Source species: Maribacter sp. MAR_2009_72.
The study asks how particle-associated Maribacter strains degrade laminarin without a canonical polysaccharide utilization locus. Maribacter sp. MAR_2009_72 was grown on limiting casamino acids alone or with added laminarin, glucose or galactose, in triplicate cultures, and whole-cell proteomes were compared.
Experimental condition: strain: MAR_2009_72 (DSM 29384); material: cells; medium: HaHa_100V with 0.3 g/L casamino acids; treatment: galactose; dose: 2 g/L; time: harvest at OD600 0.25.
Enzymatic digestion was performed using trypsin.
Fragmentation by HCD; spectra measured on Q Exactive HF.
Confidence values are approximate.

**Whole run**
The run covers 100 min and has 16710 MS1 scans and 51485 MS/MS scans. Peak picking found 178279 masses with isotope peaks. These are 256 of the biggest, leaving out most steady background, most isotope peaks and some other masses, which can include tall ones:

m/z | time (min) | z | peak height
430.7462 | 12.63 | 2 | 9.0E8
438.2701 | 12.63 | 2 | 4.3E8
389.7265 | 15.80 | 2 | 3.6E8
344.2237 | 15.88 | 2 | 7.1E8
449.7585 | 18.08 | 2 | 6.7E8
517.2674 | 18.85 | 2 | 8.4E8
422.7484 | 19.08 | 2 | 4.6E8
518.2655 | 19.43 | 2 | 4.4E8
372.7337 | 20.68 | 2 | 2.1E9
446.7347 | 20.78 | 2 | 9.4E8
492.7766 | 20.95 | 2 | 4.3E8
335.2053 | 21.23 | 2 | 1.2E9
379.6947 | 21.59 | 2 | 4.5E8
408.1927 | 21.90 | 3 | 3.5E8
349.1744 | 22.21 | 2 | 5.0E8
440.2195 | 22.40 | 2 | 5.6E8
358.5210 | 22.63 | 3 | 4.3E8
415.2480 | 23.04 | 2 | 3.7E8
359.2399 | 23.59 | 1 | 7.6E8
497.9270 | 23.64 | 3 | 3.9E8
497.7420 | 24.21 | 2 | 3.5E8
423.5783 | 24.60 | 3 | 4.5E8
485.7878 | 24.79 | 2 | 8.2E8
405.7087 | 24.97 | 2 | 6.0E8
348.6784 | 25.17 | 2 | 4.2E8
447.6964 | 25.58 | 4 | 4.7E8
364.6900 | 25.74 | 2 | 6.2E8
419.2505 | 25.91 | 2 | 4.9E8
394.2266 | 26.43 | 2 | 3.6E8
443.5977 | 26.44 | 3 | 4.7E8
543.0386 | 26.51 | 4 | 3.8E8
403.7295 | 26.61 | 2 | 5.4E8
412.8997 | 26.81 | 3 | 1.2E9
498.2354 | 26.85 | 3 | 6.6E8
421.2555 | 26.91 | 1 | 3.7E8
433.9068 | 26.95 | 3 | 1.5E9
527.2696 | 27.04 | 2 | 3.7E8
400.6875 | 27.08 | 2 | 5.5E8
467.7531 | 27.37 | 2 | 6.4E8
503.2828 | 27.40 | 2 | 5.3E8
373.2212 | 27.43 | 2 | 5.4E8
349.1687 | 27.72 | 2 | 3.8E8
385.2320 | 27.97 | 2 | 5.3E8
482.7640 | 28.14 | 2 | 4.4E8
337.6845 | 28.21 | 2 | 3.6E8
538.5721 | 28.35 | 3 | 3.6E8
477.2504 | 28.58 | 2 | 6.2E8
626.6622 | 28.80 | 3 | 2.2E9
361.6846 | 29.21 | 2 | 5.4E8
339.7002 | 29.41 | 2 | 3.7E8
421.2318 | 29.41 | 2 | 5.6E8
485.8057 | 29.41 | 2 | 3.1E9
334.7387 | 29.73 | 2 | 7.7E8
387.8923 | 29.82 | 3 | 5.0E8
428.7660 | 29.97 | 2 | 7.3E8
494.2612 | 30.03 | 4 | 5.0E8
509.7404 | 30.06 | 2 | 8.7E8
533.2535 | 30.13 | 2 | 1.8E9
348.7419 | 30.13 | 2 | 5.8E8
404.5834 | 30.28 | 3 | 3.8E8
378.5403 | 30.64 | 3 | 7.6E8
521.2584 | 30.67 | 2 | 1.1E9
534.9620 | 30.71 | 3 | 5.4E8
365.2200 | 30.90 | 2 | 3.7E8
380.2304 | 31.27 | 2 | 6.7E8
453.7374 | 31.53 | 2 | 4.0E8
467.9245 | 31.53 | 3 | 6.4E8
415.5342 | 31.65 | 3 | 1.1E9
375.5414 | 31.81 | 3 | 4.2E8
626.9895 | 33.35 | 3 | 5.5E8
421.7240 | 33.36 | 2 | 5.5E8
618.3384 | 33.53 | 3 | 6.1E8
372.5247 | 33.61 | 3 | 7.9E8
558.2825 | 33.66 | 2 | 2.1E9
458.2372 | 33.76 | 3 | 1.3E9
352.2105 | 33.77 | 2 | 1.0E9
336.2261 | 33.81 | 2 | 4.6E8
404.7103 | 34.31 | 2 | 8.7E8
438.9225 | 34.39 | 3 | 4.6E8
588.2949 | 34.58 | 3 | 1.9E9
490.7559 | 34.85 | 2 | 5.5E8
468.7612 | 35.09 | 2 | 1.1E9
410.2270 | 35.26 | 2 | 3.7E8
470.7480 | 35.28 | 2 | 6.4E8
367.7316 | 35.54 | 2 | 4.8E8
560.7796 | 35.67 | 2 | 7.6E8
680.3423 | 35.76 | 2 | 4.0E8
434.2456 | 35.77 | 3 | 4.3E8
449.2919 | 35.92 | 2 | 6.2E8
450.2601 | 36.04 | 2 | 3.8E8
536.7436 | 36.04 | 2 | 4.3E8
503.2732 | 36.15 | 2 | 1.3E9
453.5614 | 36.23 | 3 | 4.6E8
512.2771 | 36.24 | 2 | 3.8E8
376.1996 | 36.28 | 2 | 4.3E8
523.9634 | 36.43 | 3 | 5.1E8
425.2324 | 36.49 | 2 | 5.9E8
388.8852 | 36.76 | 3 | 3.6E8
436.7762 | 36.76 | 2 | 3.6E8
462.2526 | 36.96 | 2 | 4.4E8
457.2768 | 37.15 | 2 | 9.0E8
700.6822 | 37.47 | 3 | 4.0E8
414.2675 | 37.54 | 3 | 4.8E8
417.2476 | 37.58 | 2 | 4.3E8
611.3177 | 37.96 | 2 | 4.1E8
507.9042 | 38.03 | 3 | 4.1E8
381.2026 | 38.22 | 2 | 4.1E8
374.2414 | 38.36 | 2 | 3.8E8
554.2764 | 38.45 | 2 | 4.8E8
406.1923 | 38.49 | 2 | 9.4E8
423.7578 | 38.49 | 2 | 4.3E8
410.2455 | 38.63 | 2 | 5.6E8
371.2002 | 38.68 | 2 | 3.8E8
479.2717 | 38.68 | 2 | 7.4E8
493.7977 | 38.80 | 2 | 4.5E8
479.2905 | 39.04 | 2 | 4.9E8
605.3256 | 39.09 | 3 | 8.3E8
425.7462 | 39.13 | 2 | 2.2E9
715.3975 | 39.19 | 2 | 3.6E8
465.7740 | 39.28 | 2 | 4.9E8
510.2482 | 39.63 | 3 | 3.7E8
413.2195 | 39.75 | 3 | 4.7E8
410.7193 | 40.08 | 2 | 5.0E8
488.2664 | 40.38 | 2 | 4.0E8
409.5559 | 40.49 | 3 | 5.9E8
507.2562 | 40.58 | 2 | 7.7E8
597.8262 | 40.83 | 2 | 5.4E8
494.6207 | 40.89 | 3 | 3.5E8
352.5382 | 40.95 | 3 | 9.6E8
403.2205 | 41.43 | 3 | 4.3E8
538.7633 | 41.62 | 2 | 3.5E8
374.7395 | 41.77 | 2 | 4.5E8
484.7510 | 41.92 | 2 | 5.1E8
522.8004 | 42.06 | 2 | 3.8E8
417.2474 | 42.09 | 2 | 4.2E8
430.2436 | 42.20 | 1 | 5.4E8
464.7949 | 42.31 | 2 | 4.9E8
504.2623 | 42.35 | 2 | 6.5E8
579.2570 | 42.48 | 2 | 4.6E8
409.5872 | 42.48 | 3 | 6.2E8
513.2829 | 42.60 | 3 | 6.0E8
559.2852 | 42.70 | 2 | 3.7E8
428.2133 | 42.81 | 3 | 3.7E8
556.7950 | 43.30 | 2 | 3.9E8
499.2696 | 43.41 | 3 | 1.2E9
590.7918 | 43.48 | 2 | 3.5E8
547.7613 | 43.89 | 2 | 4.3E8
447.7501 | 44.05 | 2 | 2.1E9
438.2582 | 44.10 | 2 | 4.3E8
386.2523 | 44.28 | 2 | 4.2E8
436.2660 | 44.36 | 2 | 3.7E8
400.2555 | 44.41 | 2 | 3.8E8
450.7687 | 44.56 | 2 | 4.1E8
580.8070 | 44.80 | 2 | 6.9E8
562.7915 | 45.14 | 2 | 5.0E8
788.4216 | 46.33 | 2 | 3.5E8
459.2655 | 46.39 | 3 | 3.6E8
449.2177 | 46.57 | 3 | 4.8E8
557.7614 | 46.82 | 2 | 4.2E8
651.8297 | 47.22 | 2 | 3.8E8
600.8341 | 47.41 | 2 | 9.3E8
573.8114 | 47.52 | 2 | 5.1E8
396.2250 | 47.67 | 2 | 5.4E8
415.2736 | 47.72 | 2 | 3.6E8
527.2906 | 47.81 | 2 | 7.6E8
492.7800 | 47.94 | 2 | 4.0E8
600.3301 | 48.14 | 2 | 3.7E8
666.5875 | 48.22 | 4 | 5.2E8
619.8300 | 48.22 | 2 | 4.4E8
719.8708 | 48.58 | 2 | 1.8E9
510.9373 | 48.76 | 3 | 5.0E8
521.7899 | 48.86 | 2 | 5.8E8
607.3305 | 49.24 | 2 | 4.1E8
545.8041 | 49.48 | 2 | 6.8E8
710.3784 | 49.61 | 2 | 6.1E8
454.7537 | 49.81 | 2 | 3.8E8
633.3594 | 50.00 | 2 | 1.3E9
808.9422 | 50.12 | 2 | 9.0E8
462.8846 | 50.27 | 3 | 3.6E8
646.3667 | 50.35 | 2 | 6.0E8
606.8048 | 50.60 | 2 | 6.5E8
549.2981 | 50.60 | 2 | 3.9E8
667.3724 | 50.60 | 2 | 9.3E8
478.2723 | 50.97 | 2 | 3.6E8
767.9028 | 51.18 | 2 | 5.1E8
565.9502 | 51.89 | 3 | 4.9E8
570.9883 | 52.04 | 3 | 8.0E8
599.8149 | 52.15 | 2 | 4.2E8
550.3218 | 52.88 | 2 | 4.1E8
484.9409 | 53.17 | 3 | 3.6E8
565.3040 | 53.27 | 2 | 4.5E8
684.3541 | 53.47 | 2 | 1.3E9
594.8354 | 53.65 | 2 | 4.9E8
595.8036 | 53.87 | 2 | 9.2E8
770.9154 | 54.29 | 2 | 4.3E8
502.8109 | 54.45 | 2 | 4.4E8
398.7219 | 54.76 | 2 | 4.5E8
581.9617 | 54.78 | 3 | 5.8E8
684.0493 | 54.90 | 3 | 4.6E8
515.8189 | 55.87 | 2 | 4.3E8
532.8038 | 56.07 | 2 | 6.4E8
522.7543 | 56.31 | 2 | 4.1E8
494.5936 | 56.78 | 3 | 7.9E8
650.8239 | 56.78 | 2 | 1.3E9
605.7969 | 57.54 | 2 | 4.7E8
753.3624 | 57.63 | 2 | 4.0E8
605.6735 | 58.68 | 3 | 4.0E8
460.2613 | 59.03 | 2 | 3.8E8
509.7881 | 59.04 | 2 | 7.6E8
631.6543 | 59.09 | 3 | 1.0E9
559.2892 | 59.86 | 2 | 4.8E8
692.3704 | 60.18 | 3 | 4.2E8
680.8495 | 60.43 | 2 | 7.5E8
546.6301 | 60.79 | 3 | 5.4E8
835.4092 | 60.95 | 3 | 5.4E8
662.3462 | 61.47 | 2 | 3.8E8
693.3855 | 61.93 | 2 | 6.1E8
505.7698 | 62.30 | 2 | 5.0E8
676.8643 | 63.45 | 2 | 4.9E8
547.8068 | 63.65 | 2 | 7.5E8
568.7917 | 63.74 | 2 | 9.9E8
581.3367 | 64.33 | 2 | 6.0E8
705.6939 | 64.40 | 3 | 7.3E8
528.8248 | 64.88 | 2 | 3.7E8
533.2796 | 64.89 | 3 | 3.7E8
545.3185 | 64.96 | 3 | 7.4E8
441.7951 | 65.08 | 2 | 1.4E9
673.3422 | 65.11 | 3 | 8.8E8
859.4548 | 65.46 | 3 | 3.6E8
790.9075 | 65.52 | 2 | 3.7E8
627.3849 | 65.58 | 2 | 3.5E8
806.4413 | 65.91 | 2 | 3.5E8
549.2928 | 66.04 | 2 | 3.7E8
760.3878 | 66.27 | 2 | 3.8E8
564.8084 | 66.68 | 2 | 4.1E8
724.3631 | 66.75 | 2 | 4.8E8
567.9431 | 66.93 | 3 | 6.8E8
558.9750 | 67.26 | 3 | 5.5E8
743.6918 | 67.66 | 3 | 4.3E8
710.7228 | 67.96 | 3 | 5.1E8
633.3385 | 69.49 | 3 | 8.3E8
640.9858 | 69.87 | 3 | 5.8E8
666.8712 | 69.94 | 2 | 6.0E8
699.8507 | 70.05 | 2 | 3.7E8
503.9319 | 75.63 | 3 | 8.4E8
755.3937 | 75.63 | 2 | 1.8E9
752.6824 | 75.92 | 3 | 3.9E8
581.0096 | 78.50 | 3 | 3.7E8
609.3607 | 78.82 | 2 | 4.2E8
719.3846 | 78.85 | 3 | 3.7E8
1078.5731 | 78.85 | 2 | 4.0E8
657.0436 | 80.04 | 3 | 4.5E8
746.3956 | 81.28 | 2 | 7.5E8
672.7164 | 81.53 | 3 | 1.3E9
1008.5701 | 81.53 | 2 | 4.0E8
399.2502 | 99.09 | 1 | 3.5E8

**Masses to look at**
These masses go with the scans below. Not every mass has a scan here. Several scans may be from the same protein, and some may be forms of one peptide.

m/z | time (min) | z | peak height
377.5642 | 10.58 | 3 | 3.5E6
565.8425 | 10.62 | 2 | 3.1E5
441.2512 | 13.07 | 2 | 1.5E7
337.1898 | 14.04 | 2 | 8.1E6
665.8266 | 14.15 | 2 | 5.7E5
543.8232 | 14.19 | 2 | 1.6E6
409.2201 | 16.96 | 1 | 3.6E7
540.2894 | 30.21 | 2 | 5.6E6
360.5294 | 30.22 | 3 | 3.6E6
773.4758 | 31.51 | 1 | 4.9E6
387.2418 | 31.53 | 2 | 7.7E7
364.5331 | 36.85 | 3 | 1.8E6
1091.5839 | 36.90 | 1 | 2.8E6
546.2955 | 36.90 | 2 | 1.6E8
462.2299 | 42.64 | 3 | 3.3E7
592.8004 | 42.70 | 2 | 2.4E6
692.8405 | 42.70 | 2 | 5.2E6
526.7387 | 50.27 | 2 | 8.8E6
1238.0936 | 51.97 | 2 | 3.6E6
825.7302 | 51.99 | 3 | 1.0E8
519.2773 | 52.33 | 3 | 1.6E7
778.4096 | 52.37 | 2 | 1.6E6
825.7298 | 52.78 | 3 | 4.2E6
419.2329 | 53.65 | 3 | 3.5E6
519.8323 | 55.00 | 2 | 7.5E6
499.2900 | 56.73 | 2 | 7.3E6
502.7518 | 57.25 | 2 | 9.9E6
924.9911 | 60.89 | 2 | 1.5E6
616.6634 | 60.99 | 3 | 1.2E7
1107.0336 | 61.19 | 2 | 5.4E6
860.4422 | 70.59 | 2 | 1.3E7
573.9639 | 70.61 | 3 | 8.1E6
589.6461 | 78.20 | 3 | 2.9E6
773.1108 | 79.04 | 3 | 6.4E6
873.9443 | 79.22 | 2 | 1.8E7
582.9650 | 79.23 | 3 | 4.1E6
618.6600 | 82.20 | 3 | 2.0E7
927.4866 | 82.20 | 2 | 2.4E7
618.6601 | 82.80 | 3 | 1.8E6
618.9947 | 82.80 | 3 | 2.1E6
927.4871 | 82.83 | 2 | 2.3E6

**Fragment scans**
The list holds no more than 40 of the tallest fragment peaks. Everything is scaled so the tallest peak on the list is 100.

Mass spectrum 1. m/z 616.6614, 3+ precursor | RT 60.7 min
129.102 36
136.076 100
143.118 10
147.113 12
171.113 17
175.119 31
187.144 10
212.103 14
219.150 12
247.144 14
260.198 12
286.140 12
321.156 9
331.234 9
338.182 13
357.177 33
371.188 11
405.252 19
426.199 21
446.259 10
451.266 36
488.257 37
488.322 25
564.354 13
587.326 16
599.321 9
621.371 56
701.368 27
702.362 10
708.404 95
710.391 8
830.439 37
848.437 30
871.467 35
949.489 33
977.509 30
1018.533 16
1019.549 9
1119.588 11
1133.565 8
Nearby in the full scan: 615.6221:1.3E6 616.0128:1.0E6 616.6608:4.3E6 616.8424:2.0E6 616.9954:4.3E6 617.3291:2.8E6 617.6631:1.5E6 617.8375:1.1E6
Rank 1: KLYPNVDFYSGIIYR (99%)
Annotation:
175.119  y1
338.182  y2
451.266  y3
564.354  y4
621.371  y5
708.404  y6
871.467  y7
1018.533  y8
1133.565  y9
405.252  b3
830.439  b7
977.509  b8
321.156  y2-NH3
599.321  b5-NH3
143.118  int. GI-CO
171.113  int. GI
212.103  int. PN
426.199  int. PNVD
136.076  imm(Y)

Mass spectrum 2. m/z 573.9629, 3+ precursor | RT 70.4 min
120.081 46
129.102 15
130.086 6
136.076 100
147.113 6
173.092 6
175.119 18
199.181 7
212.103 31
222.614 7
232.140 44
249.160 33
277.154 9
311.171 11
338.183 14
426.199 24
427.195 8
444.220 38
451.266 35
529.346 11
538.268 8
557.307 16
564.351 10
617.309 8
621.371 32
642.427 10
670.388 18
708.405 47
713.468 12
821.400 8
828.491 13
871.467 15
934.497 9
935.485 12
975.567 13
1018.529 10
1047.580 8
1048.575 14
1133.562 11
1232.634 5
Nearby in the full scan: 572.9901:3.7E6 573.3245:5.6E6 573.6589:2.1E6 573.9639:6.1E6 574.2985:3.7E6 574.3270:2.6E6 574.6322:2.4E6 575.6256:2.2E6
Relative to scan 1, the neutral mass is about 128.10 Da lighter. Recurring here: scan 1's y2, y3, y4, y5, y6, y7, y8 and y9. Shifted by that mass: scan 1's b3 to 277.154 (b2 here).
Rank 1: LYPNVDFYSGIIYR (99%)
Annotation:
175.119  y1
338.183  y2
451.266  y3
564.351  y4
621.371  y5
708.405  y6
871.467  y7
1018.529  y8
1133.562  y9
1232.634  y10
277.154  b2
249.160  a2
212.103  int. PN
311.171  int. PNV
426.199  int. PNVD
120.081  imm(F)
136.076  imm(Y)
Probably co-isolated: VDLSKYDILILPDGR, charge 3, m/z 572.99; its peaks: y2 232.140, y4 444.220, y5 557.307, y6 670.388, b7 821.400

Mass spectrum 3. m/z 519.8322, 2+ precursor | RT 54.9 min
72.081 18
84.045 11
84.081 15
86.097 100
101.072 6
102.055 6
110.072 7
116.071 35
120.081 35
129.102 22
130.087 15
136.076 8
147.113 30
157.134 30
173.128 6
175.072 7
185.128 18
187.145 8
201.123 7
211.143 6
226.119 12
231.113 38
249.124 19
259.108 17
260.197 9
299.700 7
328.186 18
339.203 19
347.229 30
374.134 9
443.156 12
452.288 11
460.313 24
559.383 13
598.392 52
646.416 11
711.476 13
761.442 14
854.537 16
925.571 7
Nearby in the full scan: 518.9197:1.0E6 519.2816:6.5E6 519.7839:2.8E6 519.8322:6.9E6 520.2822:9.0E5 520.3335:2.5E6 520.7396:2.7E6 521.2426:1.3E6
Rank 1: LAE[+14.0157]LPQLIK (90%)
Annotation:
147.113  y1
260.197  y2
598.392  y5
299.700  y5++
711.476  y6
854.537  y7
925.571  y8
185.128  b2
328.186  b3
129.102  y1-H2O
130.087  y1-NH3
157.134  a2
211.143  int. LP
226.119  int. PQ
339.203  int. LPQ
452.288  int. LPQL
84.045  imm(Q-NH3)
84.081  imm(K-NH3)
86.097  imm(L/I)
101.072  imm(Q)

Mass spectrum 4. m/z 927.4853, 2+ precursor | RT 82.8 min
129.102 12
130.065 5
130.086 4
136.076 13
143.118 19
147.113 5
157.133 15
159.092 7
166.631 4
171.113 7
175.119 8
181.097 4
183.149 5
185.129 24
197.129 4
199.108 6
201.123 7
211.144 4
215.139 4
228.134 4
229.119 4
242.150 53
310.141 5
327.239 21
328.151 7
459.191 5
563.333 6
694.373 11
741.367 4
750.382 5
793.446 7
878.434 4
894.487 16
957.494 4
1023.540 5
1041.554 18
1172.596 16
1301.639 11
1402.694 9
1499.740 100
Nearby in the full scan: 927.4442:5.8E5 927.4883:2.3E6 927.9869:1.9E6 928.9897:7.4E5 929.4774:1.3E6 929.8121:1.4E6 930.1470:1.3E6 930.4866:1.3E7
Rank 1: ALGIPTEMFTVMFALGR (99%)
Annotation:
175.119  y1
563.333  y5
694.373  y6
793.446  y7
894.487  y8
1041.554  y9
1172.596  y10
1301.639  y11
1402.694  y12
1499.740  y13
185.129  b2
242.150  b3
1023.540  y9-H2O
741.367  y13-H2O++
157.133  a2
143.118  int. LG-CO
171.113  int. LG
181.097  int. PT-H2O
183.149  int. IP-CO
199.108  int. PT
201.123  int. TV
211.144  int. IP
310.141  int. PTE-H2O
328.151  int. PTE
459.191  int. PTEM

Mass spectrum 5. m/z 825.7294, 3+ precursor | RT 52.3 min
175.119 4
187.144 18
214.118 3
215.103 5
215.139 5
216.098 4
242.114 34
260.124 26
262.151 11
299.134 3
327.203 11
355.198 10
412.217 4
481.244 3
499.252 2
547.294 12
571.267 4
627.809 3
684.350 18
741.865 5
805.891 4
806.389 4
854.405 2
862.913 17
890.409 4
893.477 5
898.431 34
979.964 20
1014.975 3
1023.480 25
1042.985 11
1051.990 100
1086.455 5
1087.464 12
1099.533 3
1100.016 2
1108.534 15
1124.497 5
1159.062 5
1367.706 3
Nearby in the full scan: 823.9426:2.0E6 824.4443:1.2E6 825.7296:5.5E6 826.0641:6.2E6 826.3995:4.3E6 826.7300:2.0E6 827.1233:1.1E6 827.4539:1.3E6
Rank 1: SATIGSYANQDLIAYTSGDRESR (99%)
Annotation:
175.119  y1
262.151  y2
547.294  y4
571.267  y10++
627.809  y11++
684.350  y12++
741.865  y13++
805.891  y14++
862.913  y15++
898.431  y16++
979.964  y17++
1023.480  y18++
1051.990  y19++
1108.534  y20++
1159.062  y21++
260.124  b3
1124.497  y10-NH3
854.405  y15-NH3++
1014.975  y18-NH3++
1099.533  y20-H2O++
1100.016  y20-NH3++
242.114  b3-H2O
355.198  b4-H2O
412.217  b5-H2O
499.252  b6-H2O
187.144  int. TI-CO
215.139  int. TI
806.389  y14++ isotope

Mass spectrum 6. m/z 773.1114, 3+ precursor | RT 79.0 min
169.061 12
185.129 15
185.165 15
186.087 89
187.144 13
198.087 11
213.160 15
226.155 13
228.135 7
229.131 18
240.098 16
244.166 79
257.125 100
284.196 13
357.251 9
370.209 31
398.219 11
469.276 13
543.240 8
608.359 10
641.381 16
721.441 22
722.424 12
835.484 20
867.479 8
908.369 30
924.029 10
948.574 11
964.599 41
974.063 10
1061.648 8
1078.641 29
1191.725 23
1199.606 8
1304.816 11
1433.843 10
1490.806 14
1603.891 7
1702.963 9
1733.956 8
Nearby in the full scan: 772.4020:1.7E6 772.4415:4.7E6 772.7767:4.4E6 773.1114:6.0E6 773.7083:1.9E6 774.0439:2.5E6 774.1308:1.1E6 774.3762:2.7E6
Rank 1: NAAIVLGNEELLNPLLHFIPK isolated at M+2 (99%)
Annotation:
244.166  y2
357.251  y3
641.381  y5
964.599  y8
1078.641  y9
1191.725  y10
1304.816  y11
1433.843  y12
1733.956  y15
867.479  y15++
924.029  y16++
186.087  b2
257.125  b3
370.209  b4
469.276  b5
226.155  y2-H2O
169.061  b2-NH3
240.098  b3-NH3
229.131  a3
185.129  int. AI
185.165  int. IV-CO
213.160  int. IV
228.135  int. LN
284.196  int. AIV
398.219  int. LHF
608.359  int. PLLHF
721.441  int. PLLHFI

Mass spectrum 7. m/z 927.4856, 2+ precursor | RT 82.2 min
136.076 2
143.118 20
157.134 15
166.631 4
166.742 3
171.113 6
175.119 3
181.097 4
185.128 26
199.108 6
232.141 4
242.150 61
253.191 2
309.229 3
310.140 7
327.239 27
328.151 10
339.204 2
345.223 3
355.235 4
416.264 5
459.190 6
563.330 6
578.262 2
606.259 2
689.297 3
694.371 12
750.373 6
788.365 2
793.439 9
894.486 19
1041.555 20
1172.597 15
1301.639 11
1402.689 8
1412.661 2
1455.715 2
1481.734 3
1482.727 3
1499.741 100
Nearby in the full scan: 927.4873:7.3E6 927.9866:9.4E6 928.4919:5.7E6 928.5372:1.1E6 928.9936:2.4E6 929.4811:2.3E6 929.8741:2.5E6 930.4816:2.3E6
Same precursor as scan 4. Shared peaks include scan 4's y6, y7, y8, y9, y10, y11, y12 and y13.
Rank 1: ALGIPTEMFTVMFALGR (99%)
Annotation:
175.119  y1
232.141  y2
345.223  y3
416.264  y4
563.330  y5
694.371  y6
793.439  y7
894.486  y8
1041.555  y9
1172.597  y10
1301.639  y11
1402.689  y12
1499.741  y13
750.373  y13++
185.128  b2
242.150  b3
355.235  b4
1481.734  y13-H2O
157.134  a2
327.239  a4
143.118  int. LG-CO
171.113  int. LG
181.097  int. PT-H2O
199.108  int. PT
310.140  int. PTE-H2O
328.151  int. PTE
459.190  int. PTEM
606.259  int. PTEMF
1482.727  y13-H2O isotope

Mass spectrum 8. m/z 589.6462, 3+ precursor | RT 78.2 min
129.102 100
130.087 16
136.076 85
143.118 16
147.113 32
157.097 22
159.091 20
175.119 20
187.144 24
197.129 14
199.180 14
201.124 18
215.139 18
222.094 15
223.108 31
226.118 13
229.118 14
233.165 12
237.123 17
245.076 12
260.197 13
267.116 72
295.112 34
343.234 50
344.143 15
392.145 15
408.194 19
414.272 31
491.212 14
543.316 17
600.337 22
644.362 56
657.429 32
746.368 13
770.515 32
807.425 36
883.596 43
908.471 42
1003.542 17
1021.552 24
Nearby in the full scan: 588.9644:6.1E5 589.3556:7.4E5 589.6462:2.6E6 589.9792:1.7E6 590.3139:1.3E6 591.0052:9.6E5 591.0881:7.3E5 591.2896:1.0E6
Rank 1: GVVEDFVLTYTEAPVK (99%)
Annotation:
147.113  y1
343.234  y3
414.272  y4
543.316  y5
644.362  y6
807.425  y7
908.471  y8
1021.552  y9
157.097  b2
746.368  b7
130.087  y1-NH3
1003.542  y9-H2O
129.102  a2
187.144  int. LT-CO
197.129  int. PV
201.124  int. VE-CO
215.139  int. LT
229.118  int. VE
245.076  int. ED
344.143  int. VED
392.145  int. EDF
491.212  int. VEDF
136.076  imm(Y)

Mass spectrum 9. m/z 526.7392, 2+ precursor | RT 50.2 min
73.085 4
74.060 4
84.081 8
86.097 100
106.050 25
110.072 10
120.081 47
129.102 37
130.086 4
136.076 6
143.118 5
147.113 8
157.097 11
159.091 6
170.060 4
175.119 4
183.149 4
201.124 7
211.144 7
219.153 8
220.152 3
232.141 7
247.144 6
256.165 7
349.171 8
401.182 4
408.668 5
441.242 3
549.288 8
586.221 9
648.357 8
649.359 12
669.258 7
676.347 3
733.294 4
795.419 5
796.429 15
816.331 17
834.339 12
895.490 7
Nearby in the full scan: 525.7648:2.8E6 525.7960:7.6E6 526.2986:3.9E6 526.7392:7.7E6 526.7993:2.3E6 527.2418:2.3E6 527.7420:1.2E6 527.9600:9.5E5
Rank 1: FGDHEFTLS (99%)
Annotation:
106.050  y1
586.221  b5
733.294  b6
834.339  b7
201.124  y2-H2O
816.331  b7-H2O
408.668  b7-H2O++
74.060  imm(T)
86.097  imm(L/I)
110.072  imm(H)
120.081  imm(F)
Probably co-isolated: GVVFVSISDK, charge 2, m/z 525.80; its peaks: y1 147.113, b2 157.097, b3 256.165, y3 349.171, y5 549.288, y6 648.357

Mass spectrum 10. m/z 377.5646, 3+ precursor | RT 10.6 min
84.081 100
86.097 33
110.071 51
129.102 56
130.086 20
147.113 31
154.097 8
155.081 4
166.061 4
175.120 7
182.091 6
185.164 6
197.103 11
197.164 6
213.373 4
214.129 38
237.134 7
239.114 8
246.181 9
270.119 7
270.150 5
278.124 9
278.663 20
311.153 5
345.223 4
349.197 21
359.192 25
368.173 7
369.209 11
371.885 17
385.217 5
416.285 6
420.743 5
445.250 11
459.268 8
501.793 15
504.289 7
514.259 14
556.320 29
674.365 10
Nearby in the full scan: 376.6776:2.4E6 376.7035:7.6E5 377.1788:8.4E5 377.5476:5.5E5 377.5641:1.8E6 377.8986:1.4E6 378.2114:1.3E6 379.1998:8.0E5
Rank 1: KLSKEEAVVK (99%)
Annotation:
147.113  y1
246.181  y2
416.285  y4
674.365  y6
445.250  y8++
501.793  y9++
129.102  y1-H2O
130.086  y1-NH3
349.197  b6-H2O++
371.885  p-NH3+++
84.081  imm(K-NH3)
86.097  imm(L/I)

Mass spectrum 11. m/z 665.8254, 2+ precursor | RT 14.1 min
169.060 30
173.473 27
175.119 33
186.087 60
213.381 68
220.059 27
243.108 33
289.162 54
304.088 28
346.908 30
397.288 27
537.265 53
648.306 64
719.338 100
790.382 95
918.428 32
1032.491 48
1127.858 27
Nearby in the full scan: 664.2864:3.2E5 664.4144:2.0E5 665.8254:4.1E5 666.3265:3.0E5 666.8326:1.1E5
Rank 1: GQLNQAAGGGTSNR (99%)
Annotation:
175.119  y1
289.162  y2
648.306  y7
719.338  y8
790.382  y9
918.428  y10
1032.491  y11
186.087  b2
169.060  b2-NH3
243.108  int. NQ

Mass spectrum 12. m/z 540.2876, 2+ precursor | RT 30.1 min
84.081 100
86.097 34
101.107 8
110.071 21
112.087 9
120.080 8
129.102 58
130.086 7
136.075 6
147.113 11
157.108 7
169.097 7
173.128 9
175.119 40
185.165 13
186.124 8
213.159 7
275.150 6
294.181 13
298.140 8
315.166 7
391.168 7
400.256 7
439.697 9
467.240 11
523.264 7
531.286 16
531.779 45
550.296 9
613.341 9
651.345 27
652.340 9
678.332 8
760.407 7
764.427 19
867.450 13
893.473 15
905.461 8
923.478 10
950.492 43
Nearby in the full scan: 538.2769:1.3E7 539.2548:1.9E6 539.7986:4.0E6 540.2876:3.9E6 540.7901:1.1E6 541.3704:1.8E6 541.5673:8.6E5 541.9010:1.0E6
Rank 1: RYFPNLNR (90%)
Annotation:
175.119  y1
613.341  y5
760.407  y6
923.478  y7
467.240  b3
678.332  b5
905.461  b7
157.108  y1-H2O
531.286  p-H2O++
531.779  p-NH3++
86.097  imm(L/I)
112.087  imm(R-NH3)
120.080  imm(F)
136.075  imm(Y)
Probably co-isolated: KGEITFVER, charge 2, m/z 539.80; its peaks: b2 186.124, b3 315.166, y4 550.296, y5 651.345, y6 764.427, y7 893.473, y8 950.492

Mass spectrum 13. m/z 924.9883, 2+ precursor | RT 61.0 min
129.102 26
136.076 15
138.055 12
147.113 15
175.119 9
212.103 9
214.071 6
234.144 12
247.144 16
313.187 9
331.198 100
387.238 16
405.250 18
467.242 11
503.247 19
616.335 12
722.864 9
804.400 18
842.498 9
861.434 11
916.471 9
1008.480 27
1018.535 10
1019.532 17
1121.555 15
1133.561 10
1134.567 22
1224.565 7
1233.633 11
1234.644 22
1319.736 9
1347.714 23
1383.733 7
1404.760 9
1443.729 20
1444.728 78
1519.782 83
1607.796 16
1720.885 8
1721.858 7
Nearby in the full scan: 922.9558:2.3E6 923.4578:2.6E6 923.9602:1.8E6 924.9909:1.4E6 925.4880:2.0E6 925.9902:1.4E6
Rank 1: KLYPNVDFYSGIIYR isolated at M+1 (50%); or KLYPN[+0.9840]VDFYSGIIYR (40%)
The extra dalton could be deamidation or an isotope peak.
Annotation (top candidate):
175.119  y1
1018.535  y8
1133.561  y9
1443.729  y12
405.250  b3
387.238  b3-H2O
136.076  imm(Y)
1019.532  y8 isotope
1134.567  y9 isotope
1444.728  y12 isotope

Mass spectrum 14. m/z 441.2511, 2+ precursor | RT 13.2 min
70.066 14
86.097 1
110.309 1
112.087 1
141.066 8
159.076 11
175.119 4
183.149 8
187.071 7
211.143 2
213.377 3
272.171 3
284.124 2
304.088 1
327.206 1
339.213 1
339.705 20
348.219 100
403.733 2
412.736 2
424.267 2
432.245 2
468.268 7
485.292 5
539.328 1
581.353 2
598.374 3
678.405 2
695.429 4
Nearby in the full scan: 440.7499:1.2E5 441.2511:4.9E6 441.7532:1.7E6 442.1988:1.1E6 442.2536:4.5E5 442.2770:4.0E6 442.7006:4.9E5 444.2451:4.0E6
Rank 1: GEPIGRPR (99%)
Annotation:
175.119  y1
272.171  y2
485.292  y4
598.374  y5
695.429  y6
348.219  y6++
412.736  y7++
187.071  b2
284.124  b3
468.268  y4-NH3
581.353  y5-NH3
678.405  y6-NH3
339.705  y6-NH3++
403.733  y7-H2O++
159.076  a2
432.245  p-H2O++
183.149  int. PI-CO
211.143  int. PI
424.267  int. PIGR
70.066  imm(P)
86.097  imm(L/I)
112.087  imm(R-NH3)

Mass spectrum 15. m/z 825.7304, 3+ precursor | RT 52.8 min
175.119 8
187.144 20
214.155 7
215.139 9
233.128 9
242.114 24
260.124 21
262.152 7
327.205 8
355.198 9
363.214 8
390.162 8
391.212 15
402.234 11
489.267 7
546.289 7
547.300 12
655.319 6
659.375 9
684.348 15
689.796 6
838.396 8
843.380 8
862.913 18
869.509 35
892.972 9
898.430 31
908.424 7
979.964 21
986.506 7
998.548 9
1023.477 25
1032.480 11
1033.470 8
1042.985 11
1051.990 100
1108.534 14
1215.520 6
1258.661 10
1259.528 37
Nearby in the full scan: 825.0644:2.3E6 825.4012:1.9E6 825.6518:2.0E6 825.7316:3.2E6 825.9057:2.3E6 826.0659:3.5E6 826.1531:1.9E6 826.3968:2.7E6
Same precursor as scan 5. Recurring here: that scan's y4, y12++, y15++, y16++, y17++, y18++, y19++ and y20++.
Rank 1: SATIGSYANQDLIAYTSGDRESR (99%)
Annotation:
175.119  y1
262.152  y2
547.300  y4
684.348  y12++
862.913  y15++
898.430  y16++
979.964  y17++
1023.477  y18++
1051.990  y19++
1108.534  y20++
260.124  b3
1042.985  b20++
242.114  b3-H2O
355.198  b4-H2O
187.144  int. TI-CO
215.139  int. TI

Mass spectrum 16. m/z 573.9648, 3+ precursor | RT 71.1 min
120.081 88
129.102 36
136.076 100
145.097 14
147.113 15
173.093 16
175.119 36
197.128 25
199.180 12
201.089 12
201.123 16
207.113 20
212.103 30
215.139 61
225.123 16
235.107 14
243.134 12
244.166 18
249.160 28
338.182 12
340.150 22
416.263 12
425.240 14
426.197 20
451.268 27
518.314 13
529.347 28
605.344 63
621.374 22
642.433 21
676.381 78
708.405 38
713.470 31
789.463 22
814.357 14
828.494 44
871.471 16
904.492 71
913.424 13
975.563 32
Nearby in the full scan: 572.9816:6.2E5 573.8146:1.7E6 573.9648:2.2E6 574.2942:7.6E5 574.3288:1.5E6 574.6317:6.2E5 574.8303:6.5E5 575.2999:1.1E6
Same precursor as scan 2. Recurring here: scan 2's y1, y2, y3, y5, y6 and y7.
Rank 1: LYPNVDFYSGIIYR (90%)
Annotation:
175.119  y1
338.182  y2
451.268  y3
621.374  y5
708.405  y6
871.471  y7
249.160  a2
426.197  int. PNVD
120.081  imm(F)
136.076  imm(Y)

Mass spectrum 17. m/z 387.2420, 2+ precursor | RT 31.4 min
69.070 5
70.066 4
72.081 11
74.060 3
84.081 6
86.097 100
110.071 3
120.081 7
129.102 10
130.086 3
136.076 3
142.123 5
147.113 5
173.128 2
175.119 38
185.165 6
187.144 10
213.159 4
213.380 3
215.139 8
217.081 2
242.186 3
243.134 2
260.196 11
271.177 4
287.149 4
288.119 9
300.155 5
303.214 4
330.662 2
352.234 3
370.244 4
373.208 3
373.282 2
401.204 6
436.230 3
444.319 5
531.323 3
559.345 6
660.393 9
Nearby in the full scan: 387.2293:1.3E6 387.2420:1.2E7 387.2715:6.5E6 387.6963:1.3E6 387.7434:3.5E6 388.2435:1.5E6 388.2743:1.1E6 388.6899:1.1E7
Rank 1: ITDAILK (95%)
Annotation:
147.113  y1
260.196  y2
373.282  y3
444.319  y4
559.345  y5
660.393  y6
215.139  b2
401.204  b4
129.102  y1-H2O
130.086  y1-NH3
242.186  y2-H2O
187.144  a2
373.208  a4
217.081  int. TD
288.119  int. TDA
300.155  int. DAI
74.060  imm(T)
84.081  imm(K-NH3)
86.097  imm(L/I)

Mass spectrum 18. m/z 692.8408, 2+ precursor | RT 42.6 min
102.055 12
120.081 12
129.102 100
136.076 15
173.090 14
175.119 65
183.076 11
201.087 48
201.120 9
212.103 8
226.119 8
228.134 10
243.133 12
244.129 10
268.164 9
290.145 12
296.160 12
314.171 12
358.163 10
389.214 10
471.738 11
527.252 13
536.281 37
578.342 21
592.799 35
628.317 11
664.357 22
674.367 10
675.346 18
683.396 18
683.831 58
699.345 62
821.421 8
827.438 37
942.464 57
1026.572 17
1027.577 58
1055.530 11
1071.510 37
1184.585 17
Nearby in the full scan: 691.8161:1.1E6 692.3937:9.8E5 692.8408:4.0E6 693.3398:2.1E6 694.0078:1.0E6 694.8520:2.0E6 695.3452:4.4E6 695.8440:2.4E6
Rank 1: EALEDKYFVDR (99%)
Annotation:
175.119  y1
290.145  y2
389.214  y3
536.281  y4
699.345  y5
827.438  y6
942.464  y7
471.738  y7++
1071.510  y8
1184.585  y9
592.799  y9++
628.317  y10++
201.087  b2
314.171  b3
527.252  y8-H2O++
183.076  b2-H2O
296.160  b3-H2O
102.055  a1
173.090  a2
683.831  p-H2O++
243.133  int. LE
244.129  int. DK
120.081  imm(F)
136.076  imm(Y)

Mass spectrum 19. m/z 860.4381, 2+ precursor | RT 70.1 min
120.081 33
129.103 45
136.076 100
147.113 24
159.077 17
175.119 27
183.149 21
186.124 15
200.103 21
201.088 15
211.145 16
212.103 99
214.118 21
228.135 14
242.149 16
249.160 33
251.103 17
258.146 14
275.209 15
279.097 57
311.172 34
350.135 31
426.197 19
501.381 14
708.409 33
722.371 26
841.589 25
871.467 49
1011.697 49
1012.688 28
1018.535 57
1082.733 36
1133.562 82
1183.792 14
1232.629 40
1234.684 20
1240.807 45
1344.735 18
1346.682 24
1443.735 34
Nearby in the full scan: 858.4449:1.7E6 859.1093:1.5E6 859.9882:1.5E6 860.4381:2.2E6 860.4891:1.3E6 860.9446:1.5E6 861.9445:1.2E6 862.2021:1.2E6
The same neutral mass as scan 2, in a different charge state and at about the same time. The peaks in common include that scan's y1, y6, y7, y8, y9 and y10.
Rank 1: LYPNVDFYSGIIYR (99%)
Annotation:
175.119  y1
708.409  y6
871.467  y7
1018.535  y8
1133.562  y9
1232.629  y10
1346.682  y11
1443.735  y12
722.371  y12++
249.160  a2
186.124  int. NV-CO
212.103  int. PN
214.118  int. NV
251.103  int. YS
258.146  int. SGI
311.172  int. PNV
426.197  int. PNVD
120.081  imm(F)
136.076  imm(Y)

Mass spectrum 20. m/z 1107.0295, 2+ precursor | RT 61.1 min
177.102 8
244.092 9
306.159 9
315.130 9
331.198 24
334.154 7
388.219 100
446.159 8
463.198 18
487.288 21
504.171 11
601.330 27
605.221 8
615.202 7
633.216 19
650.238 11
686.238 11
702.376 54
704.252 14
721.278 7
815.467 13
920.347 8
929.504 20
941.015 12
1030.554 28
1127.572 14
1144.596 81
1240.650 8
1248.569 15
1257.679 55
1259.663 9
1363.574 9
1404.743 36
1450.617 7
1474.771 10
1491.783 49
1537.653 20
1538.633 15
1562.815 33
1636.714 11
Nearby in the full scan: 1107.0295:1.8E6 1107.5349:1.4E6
Rank 1: none found

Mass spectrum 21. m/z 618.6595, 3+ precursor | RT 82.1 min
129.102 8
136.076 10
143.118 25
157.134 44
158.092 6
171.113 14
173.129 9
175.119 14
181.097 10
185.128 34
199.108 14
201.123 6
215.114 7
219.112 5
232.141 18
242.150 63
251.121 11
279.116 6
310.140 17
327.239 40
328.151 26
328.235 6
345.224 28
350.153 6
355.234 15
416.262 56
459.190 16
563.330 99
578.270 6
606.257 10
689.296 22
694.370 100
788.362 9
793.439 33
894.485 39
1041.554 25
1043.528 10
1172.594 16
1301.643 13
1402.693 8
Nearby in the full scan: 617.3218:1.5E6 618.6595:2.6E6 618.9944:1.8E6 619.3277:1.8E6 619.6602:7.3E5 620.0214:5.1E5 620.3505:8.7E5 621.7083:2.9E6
Same neutral mass as scan 7, at another charge and at about the same time. Recurring here: scan 7's y5, y6, y7, y8, y9, y10, y11 and y12.
Rank 1: ALGIPTEMFTVMFALGR (99%)
Annotation:
175.119  y1
232.141  y2
345.224  y3
416.262  y4
563.330  y5
694.370  y6
793.439  y7
894.485  y8
1041.554  y9
1172.594  y10
1301.643  y11
1402.693  y12
185.128  b2
242.150  b3
355.234  b4
158.092  y1-NH3
215.114  y2-NH3
1043.528  b10-H2O
157.134  a2
327.239  a4
143.118  int. LG-CO
171.113  int. LG
173.129  int. TV-CO
181.097  int. PT-H2O
199.108  int. PT
201.123  int. TV
219.112  int. FA
251.121  int. MF-CO
279.116  int. MF
310.140  int. PTE-H2O
328.151  int. PTE
350.153  int. MFA
459.190  int. PTEM
606.257  int. PTEMF

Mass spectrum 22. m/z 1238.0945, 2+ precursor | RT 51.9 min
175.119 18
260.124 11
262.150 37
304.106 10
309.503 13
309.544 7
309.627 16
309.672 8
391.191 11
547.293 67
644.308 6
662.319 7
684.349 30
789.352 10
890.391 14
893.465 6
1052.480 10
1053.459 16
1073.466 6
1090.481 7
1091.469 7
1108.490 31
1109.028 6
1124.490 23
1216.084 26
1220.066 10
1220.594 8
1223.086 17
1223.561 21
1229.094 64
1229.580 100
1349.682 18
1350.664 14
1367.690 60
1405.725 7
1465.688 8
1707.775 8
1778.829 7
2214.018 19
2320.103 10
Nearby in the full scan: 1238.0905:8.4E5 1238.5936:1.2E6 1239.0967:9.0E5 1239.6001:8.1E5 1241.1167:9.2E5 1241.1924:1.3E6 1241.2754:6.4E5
The same neutral mass as scan 15, at another charge. Recurring here: scan 15's b3, y1, y2, y4 and y12++.
Rank 1: SATIGSYANQDLIAYTSGDRESR (90%)
Annotation:
175.119  y1
262.150  y2
391.191  y3
547.293  y4
662.319  y5
1367.690  y12
684.349  y12++
260.124  b3
1108.490  b11
2214.018  b21
644.308  y5-H2O
789.352  y7-NH3
890.391  y8-NH3
1052.480  y9-H2O
1053.459  y9-NH3
1124.490  y10-NH3
1349.682  y12-H2O
1350.664  y12-NH3
1465.688  y13-NH3
1707.775  y15-NH3
1778.829  y16-NH3
1090.481  b11-H2O
1091.469  b11-NH3
1229.094  p-H2O++
1229.580  p-NH3++

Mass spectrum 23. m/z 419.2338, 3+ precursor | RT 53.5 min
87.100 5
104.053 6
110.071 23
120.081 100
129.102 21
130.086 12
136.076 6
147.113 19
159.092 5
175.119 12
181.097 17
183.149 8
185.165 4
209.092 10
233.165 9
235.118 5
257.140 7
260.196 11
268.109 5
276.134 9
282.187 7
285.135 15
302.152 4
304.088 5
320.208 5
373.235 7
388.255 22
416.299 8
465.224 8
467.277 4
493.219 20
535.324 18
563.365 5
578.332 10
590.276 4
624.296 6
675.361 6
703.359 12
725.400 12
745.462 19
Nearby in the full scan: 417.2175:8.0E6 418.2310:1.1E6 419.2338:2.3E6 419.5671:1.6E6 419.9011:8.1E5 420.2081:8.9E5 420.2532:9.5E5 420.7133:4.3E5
Rank 1: EPFHPLFGALK (99%)
Annotation:
147.113  y1
260.196  y2
388.255  y4
535.324  y5
745.462  y7
373.235  y7++
129.102  y1-H2O
130.086  y1-NH3
209.092  b2-H2O
493.219  b4-H2O
590.276  b5-H2O
703.359  b6-H2O
235.118  int. HP
257.140  int. FH-CO
276.134  int. FGA
285.135  int. FH
110.071  imm(H)
120.081  imm(F)

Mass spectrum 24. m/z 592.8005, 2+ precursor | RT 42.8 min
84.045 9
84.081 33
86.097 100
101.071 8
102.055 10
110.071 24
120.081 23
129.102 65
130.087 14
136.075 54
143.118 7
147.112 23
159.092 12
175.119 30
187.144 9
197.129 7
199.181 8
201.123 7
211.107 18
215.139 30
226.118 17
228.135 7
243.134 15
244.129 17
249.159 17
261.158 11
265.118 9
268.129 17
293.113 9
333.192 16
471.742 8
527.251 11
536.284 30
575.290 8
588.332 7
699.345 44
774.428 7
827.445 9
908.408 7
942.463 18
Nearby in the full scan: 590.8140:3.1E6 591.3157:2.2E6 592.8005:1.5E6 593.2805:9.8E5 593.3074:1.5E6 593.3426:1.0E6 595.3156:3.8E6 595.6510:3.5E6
Compared with scan 18, the neutral mass is about 200.08 Da lighter. The two peak together, so the shorter may have broken off the longer in the ion source. Shared peaks include that scan's y1, y4, y5, y6, y7 and y7++.
Rank 1: LEDKYFVDR (99%)
Annotation:
175.119  y1
536.284  y4
699.345  y5
827.445  y6
942.463  y7
471.742  y7++
243.134  b2
527.251  y8-H2O++
215.139  a2
244.129  int. DK
84.045  imm(E-H2O)
84.081  imm(K-NH3)
86.097  imm(L/I)
102.055  imm(E)
120.081  imm(F)
136.075  imm(Y)

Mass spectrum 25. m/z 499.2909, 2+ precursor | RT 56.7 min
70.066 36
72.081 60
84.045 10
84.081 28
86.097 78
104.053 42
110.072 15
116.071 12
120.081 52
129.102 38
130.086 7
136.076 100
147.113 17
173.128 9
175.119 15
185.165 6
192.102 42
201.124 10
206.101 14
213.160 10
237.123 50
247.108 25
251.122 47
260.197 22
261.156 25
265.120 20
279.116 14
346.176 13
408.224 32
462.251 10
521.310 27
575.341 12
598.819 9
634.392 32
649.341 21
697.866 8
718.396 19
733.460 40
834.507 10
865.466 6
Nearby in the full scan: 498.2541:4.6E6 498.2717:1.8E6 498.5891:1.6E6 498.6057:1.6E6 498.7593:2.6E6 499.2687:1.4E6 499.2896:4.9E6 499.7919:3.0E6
Rank 1: YTVLLFGGK (99%)
Annotation:
147.113  y1
261.156  y3
408.224  y4
521.310  y5
634.392  y6
733.460  y7
834.507  y8
265.120  b2
129.102  y1-H2O
130.086  y1-NH3
247.108  b2-H2O
346.176  b3-H2O
237.123  a2
173.128  int. TV-CO
185.165  int. VL-CO
201.124  int. TV
213.160  int. VL
72.081  imm(V)
84.081  imm(K-NH3)
86.097  imm(L/I)
120.081  imm(F)
136.076  imm(Y)

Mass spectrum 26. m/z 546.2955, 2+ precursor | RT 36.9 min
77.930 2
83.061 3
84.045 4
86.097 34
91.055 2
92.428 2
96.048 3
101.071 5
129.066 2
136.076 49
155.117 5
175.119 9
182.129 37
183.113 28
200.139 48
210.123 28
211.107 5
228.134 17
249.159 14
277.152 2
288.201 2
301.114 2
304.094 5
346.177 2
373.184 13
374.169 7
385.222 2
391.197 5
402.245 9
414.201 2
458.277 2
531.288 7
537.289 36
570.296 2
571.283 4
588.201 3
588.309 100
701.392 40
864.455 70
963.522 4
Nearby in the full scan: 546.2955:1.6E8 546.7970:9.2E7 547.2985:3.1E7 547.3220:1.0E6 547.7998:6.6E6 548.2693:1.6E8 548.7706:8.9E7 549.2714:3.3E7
Rank 1: QVYIGENLR (99%)
Annotation:
175.119  y1
288.201  y2
402.245  y3
531.288  y4
588.309  y5
701.392  y6
864.455  y7
963.522  y8
228.134  b2
391.197  b3
385.222  y3-NH3
570.296  y5-H2O
571.283  y5-NH3
210.123  b2-H2O
211.107  b2-NH3
373.184  b3-H2O
374.169  b3-NH3
101.071  a1
200.139  a2
537.289  p-H2O++
249.159  int. YI-CO
277.152  int. YI
301.114  int. GEN
84.045  imm(E-H2O)
86.097  imm(L/I)
136.076  imm(Y)

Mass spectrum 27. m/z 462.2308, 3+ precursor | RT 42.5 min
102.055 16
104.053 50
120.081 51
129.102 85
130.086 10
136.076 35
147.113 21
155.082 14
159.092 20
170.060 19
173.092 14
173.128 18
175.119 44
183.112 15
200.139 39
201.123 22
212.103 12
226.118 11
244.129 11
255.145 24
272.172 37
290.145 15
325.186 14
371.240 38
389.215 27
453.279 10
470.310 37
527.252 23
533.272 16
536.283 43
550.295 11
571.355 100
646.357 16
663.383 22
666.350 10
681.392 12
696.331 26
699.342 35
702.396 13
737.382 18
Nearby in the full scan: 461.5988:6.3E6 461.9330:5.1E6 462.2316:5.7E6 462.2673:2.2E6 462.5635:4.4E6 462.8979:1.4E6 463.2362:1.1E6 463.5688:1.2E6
The same neutral mass as scan 18, in a different charge state and at about the same time. Shared peaks include scan 18's y1, y2, y3, y4 and y5.
Rank 1: EALEDKYFVDR (99%)
Annotation:
175.119  y1
290.145  y2
389.215  y3
536.283  y4
699.342  y5
527.252  y8-H2O++
102.055  a1
173.092  a2
120.081  imm(F)
136.076  imm(Y)

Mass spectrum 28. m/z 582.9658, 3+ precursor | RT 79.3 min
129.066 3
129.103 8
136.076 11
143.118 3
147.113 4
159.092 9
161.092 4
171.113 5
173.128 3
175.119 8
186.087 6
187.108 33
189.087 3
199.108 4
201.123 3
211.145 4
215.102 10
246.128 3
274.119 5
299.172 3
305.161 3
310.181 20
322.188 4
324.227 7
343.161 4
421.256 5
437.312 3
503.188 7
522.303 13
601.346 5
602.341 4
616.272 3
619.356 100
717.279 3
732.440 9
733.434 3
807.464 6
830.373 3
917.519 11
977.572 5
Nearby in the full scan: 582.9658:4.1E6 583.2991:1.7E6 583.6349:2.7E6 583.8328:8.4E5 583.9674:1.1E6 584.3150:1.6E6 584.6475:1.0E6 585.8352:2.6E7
Rank 1: DVSWNDLGQIPTVFR (99%)
Annotation:
175.119  y1
322.188  y2
421.256  y3
522.303  y4
619.356  y5
310.181  y5++
732.440  y6
917.519  y8
215.102  b2
717.279  b6
830.373  b7
305.161  y2-NH3
601.346  y5-H2O
187.108  a2
143.118  int. LG-CO
171.113  int. LG
173.128  int. TV-CO
186.087  int. GQ
199.108  int. PT
201.123  int. TV
211.145  int. IP
274.119  int. SW
299.172  int. LGQ
343.161  int. NDL
503.188  int. SWND
159.092  imm(W)

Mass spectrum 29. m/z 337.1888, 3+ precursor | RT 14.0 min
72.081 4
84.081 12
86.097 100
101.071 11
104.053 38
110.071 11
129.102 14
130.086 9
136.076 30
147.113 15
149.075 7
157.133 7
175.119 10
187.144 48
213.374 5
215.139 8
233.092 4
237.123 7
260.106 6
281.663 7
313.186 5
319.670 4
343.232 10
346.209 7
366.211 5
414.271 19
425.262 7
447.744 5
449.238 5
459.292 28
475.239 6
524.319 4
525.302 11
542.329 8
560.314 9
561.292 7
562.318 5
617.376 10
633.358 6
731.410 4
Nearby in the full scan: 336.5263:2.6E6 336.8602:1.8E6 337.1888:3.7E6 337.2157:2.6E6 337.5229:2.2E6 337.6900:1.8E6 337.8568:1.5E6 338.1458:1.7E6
Rank 1: SITFLAETK (45%)
Annotation:
147.113  y1
449.238  b4
562.318  b5
633.358  b6
129.102  y1-H2O
130.086  y1-NH3
84.081  imm(K-NH3)
86.097  imm(L/I)

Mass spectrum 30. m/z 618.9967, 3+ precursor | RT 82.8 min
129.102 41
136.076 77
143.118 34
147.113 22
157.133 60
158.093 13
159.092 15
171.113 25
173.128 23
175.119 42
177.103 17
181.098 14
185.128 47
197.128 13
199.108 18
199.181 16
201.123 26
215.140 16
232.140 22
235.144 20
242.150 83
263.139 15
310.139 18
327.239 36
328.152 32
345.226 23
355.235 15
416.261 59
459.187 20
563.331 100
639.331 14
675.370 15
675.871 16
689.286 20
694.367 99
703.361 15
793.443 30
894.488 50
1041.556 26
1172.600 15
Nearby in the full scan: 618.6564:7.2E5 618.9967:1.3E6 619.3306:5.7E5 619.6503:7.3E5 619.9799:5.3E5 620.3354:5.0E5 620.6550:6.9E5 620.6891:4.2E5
Rank 1: ALGIPTEMFTVMFALGR isolated at M+1 (99%)
Annotation:
175.119  y1
232.140  y2
345.226  y3
416.261  y4
563.331  y5
694.367  y6
793.443  y7
894.488  y8
1041.556  y9
1172.600  y10
185.128  b2
242.150  b3
355.235  b4
158.093  y1-NH3
157.133  a2
327.239  a4
143.118  int. LG-CO
171.113  int. LG
173.128  int. TV-CO
181.098  int. PT-H2O
199.108  int. PT
201.123  int. TV
310.139  int. PTE-H2O
328.152  int. PTE

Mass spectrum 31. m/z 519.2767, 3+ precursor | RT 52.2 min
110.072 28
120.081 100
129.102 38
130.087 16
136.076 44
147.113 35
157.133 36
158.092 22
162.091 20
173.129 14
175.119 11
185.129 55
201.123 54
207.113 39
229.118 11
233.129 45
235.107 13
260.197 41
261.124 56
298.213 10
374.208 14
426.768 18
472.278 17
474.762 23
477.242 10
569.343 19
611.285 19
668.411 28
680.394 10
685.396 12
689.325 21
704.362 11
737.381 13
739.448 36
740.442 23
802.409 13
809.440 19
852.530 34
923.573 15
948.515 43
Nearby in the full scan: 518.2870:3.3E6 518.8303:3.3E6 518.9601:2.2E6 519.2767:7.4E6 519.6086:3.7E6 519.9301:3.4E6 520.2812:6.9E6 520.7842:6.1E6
Rank 1: FSPYLPIEHPDIK (90%)
Annotation:
147.113  y1
260.197  y2
472.278  y4
948.515  y8
474.762  y8++
235.107  b2
129.102  y1-H2O
130.087  y1-NH3
207.113  a2
374.208  int. PYL
477.242  int. PIEH
689.325  int. PIEHPD
110.072  imm(H)
120.081  imm(F)
136.076  imm(Y)

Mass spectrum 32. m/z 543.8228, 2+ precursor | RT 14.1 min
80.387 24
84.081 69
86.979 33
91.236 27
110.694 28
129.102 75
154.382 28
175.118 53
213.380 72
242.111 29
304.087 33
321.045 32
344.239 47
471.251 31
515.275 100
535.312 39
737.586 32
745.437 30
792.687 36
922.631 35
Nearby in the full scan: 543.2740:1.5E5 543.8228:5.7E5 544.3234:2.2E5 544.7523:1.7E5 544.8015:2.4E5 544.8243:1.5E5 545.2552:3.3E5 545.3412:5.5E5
Rank 1: no peptide assigned

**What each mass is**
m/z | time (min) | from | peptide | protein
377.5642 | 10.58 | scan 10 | KLSKEEAVVK | -
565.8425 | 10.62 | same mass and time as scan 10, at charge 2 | KLSKEEAVVK | -
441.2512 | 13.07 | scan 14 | GEPIGRPR | Citrate synthase (A0ABU7INM9)
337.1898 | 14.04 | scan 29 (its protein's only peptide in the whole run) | SITFLAETK (only a guess) | Uncharacterized protein (A0A223V6W9), if the peptide is right (rests on one peptide)
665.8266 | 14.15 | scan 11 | GQLNQAAGGGTSNR | -
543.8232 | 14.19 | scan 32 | unassigned | -
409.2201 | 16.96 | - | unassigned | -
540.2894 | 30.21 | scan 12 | RYFPNLNR | -
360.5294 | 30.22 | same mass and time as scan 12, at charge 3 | RYFPNLNR | -
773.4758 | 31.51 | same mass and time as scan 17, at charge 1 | ITDAILK | -
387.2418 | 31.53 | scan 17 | ITDAILK | -
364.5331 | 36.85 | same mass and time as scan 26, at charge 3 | QVYIGENLR | Citrate synthase (A0ABU7INM9)
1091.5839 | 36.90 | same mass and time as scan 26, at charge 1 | QVYIGENLR | Citrate synthase (A0ABU7INM9)
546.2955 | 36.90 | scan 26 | QVYIGENLR | Citrate synthase (A0ABU7INM9)
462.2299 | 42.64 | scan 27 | EALEDKYFVDR | Citrate synthase (A0ABU7INM9)
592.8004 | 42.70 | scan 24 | LEDKYFVDR | Citrate synthase (A0ABU7INM9)
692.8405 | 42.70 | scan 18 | EALEDKYFVDR | Citrate synthase (A0ABU7INM9)
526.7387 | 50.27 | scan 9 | FGDHEFTLS | -
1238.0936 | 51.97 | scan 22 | SATIGSYANQDLIAYTSGDRESR | -
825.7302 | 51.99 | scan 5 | SATIGSYANQDLIAYTSGDRESR | -
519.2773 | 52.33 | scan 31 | FSPYLPIEHPDIK | -
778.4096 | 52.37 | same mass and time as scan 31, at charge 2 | FSPYLPIEHPDIK | -
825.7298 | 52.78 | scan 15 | SATIGSYANQDLIAYTSGDRESR | -
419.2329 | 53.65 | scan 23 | EPFHPLFGALK | -
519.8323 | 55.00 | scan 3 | LAE[+14.0157]LPQLIK | -
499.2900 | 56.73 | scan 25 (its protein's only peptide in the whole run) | YTVLLFGGK | DUF4381 domain-containing protein (A0A223VB88) (rests on one peptide)
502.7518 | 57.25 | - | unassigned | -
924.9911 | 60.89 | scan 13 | KLYPNVDFYSGIIYR isolated at M+1 (uncertain) | Citrate synthase (A0ABU7INM9)
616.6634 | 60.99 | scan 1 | KLYPNVDFYSGIIYR | Citrate synthase (A0ABU7INM9)
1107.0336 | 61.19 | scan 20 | unassigned | -
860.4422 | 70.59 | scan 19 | LYPNVDFYSGIIYR | Citrate synthase (A0ABU7INM9)
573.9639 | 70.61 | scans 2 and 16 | LYPNVDFYSGIIYR | Citrate synthase (A0ABU7INM9)
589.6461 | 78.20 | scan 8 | GVVEDFVLTYTEAPVK | -
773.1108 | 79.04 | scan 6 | NAAIVLGNEELLNPLLHFIPK isolated at M+2 | -
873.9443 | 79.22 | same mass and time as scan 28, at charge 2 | DVSWNDLGQIPTVFR | -
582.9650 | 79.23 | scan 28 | DVSWNDLGQIPTVFR | -
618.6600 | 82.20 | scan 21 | ALGIPTEMFTVMFALGR | Citrate synthase (A0ABU7INM9)
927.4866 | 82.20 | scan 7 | ALGIPTEMFTVMFALGR | Citrate synthase (A0ABU7INM9)
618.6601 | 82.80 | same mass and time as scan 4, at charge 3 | ALGIPTEMFTVMFALGR | Citrate synthase (A0ABU7INM9)
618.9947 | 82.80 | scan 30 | ALGIPTEMFTVMFALGR isolated at M+1 | Citrate synthase (A0ABU7INM9)
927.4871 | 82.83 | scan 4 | ALGIPTEMFTVMFALGR | Citrate synthase (A0ABU7INM9)

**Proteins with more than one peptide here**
- Scans 1, 2, 4, 7, 13, 14, 16, 18, 19, 21, 24, 26, 27 and 30: 7 peptides of Citrate synthase (V1I91_00710, A0ABU7INM9, Maribacter cobaltidurans). These scans cover residues 347-389 and 404-420 of its 428 residues.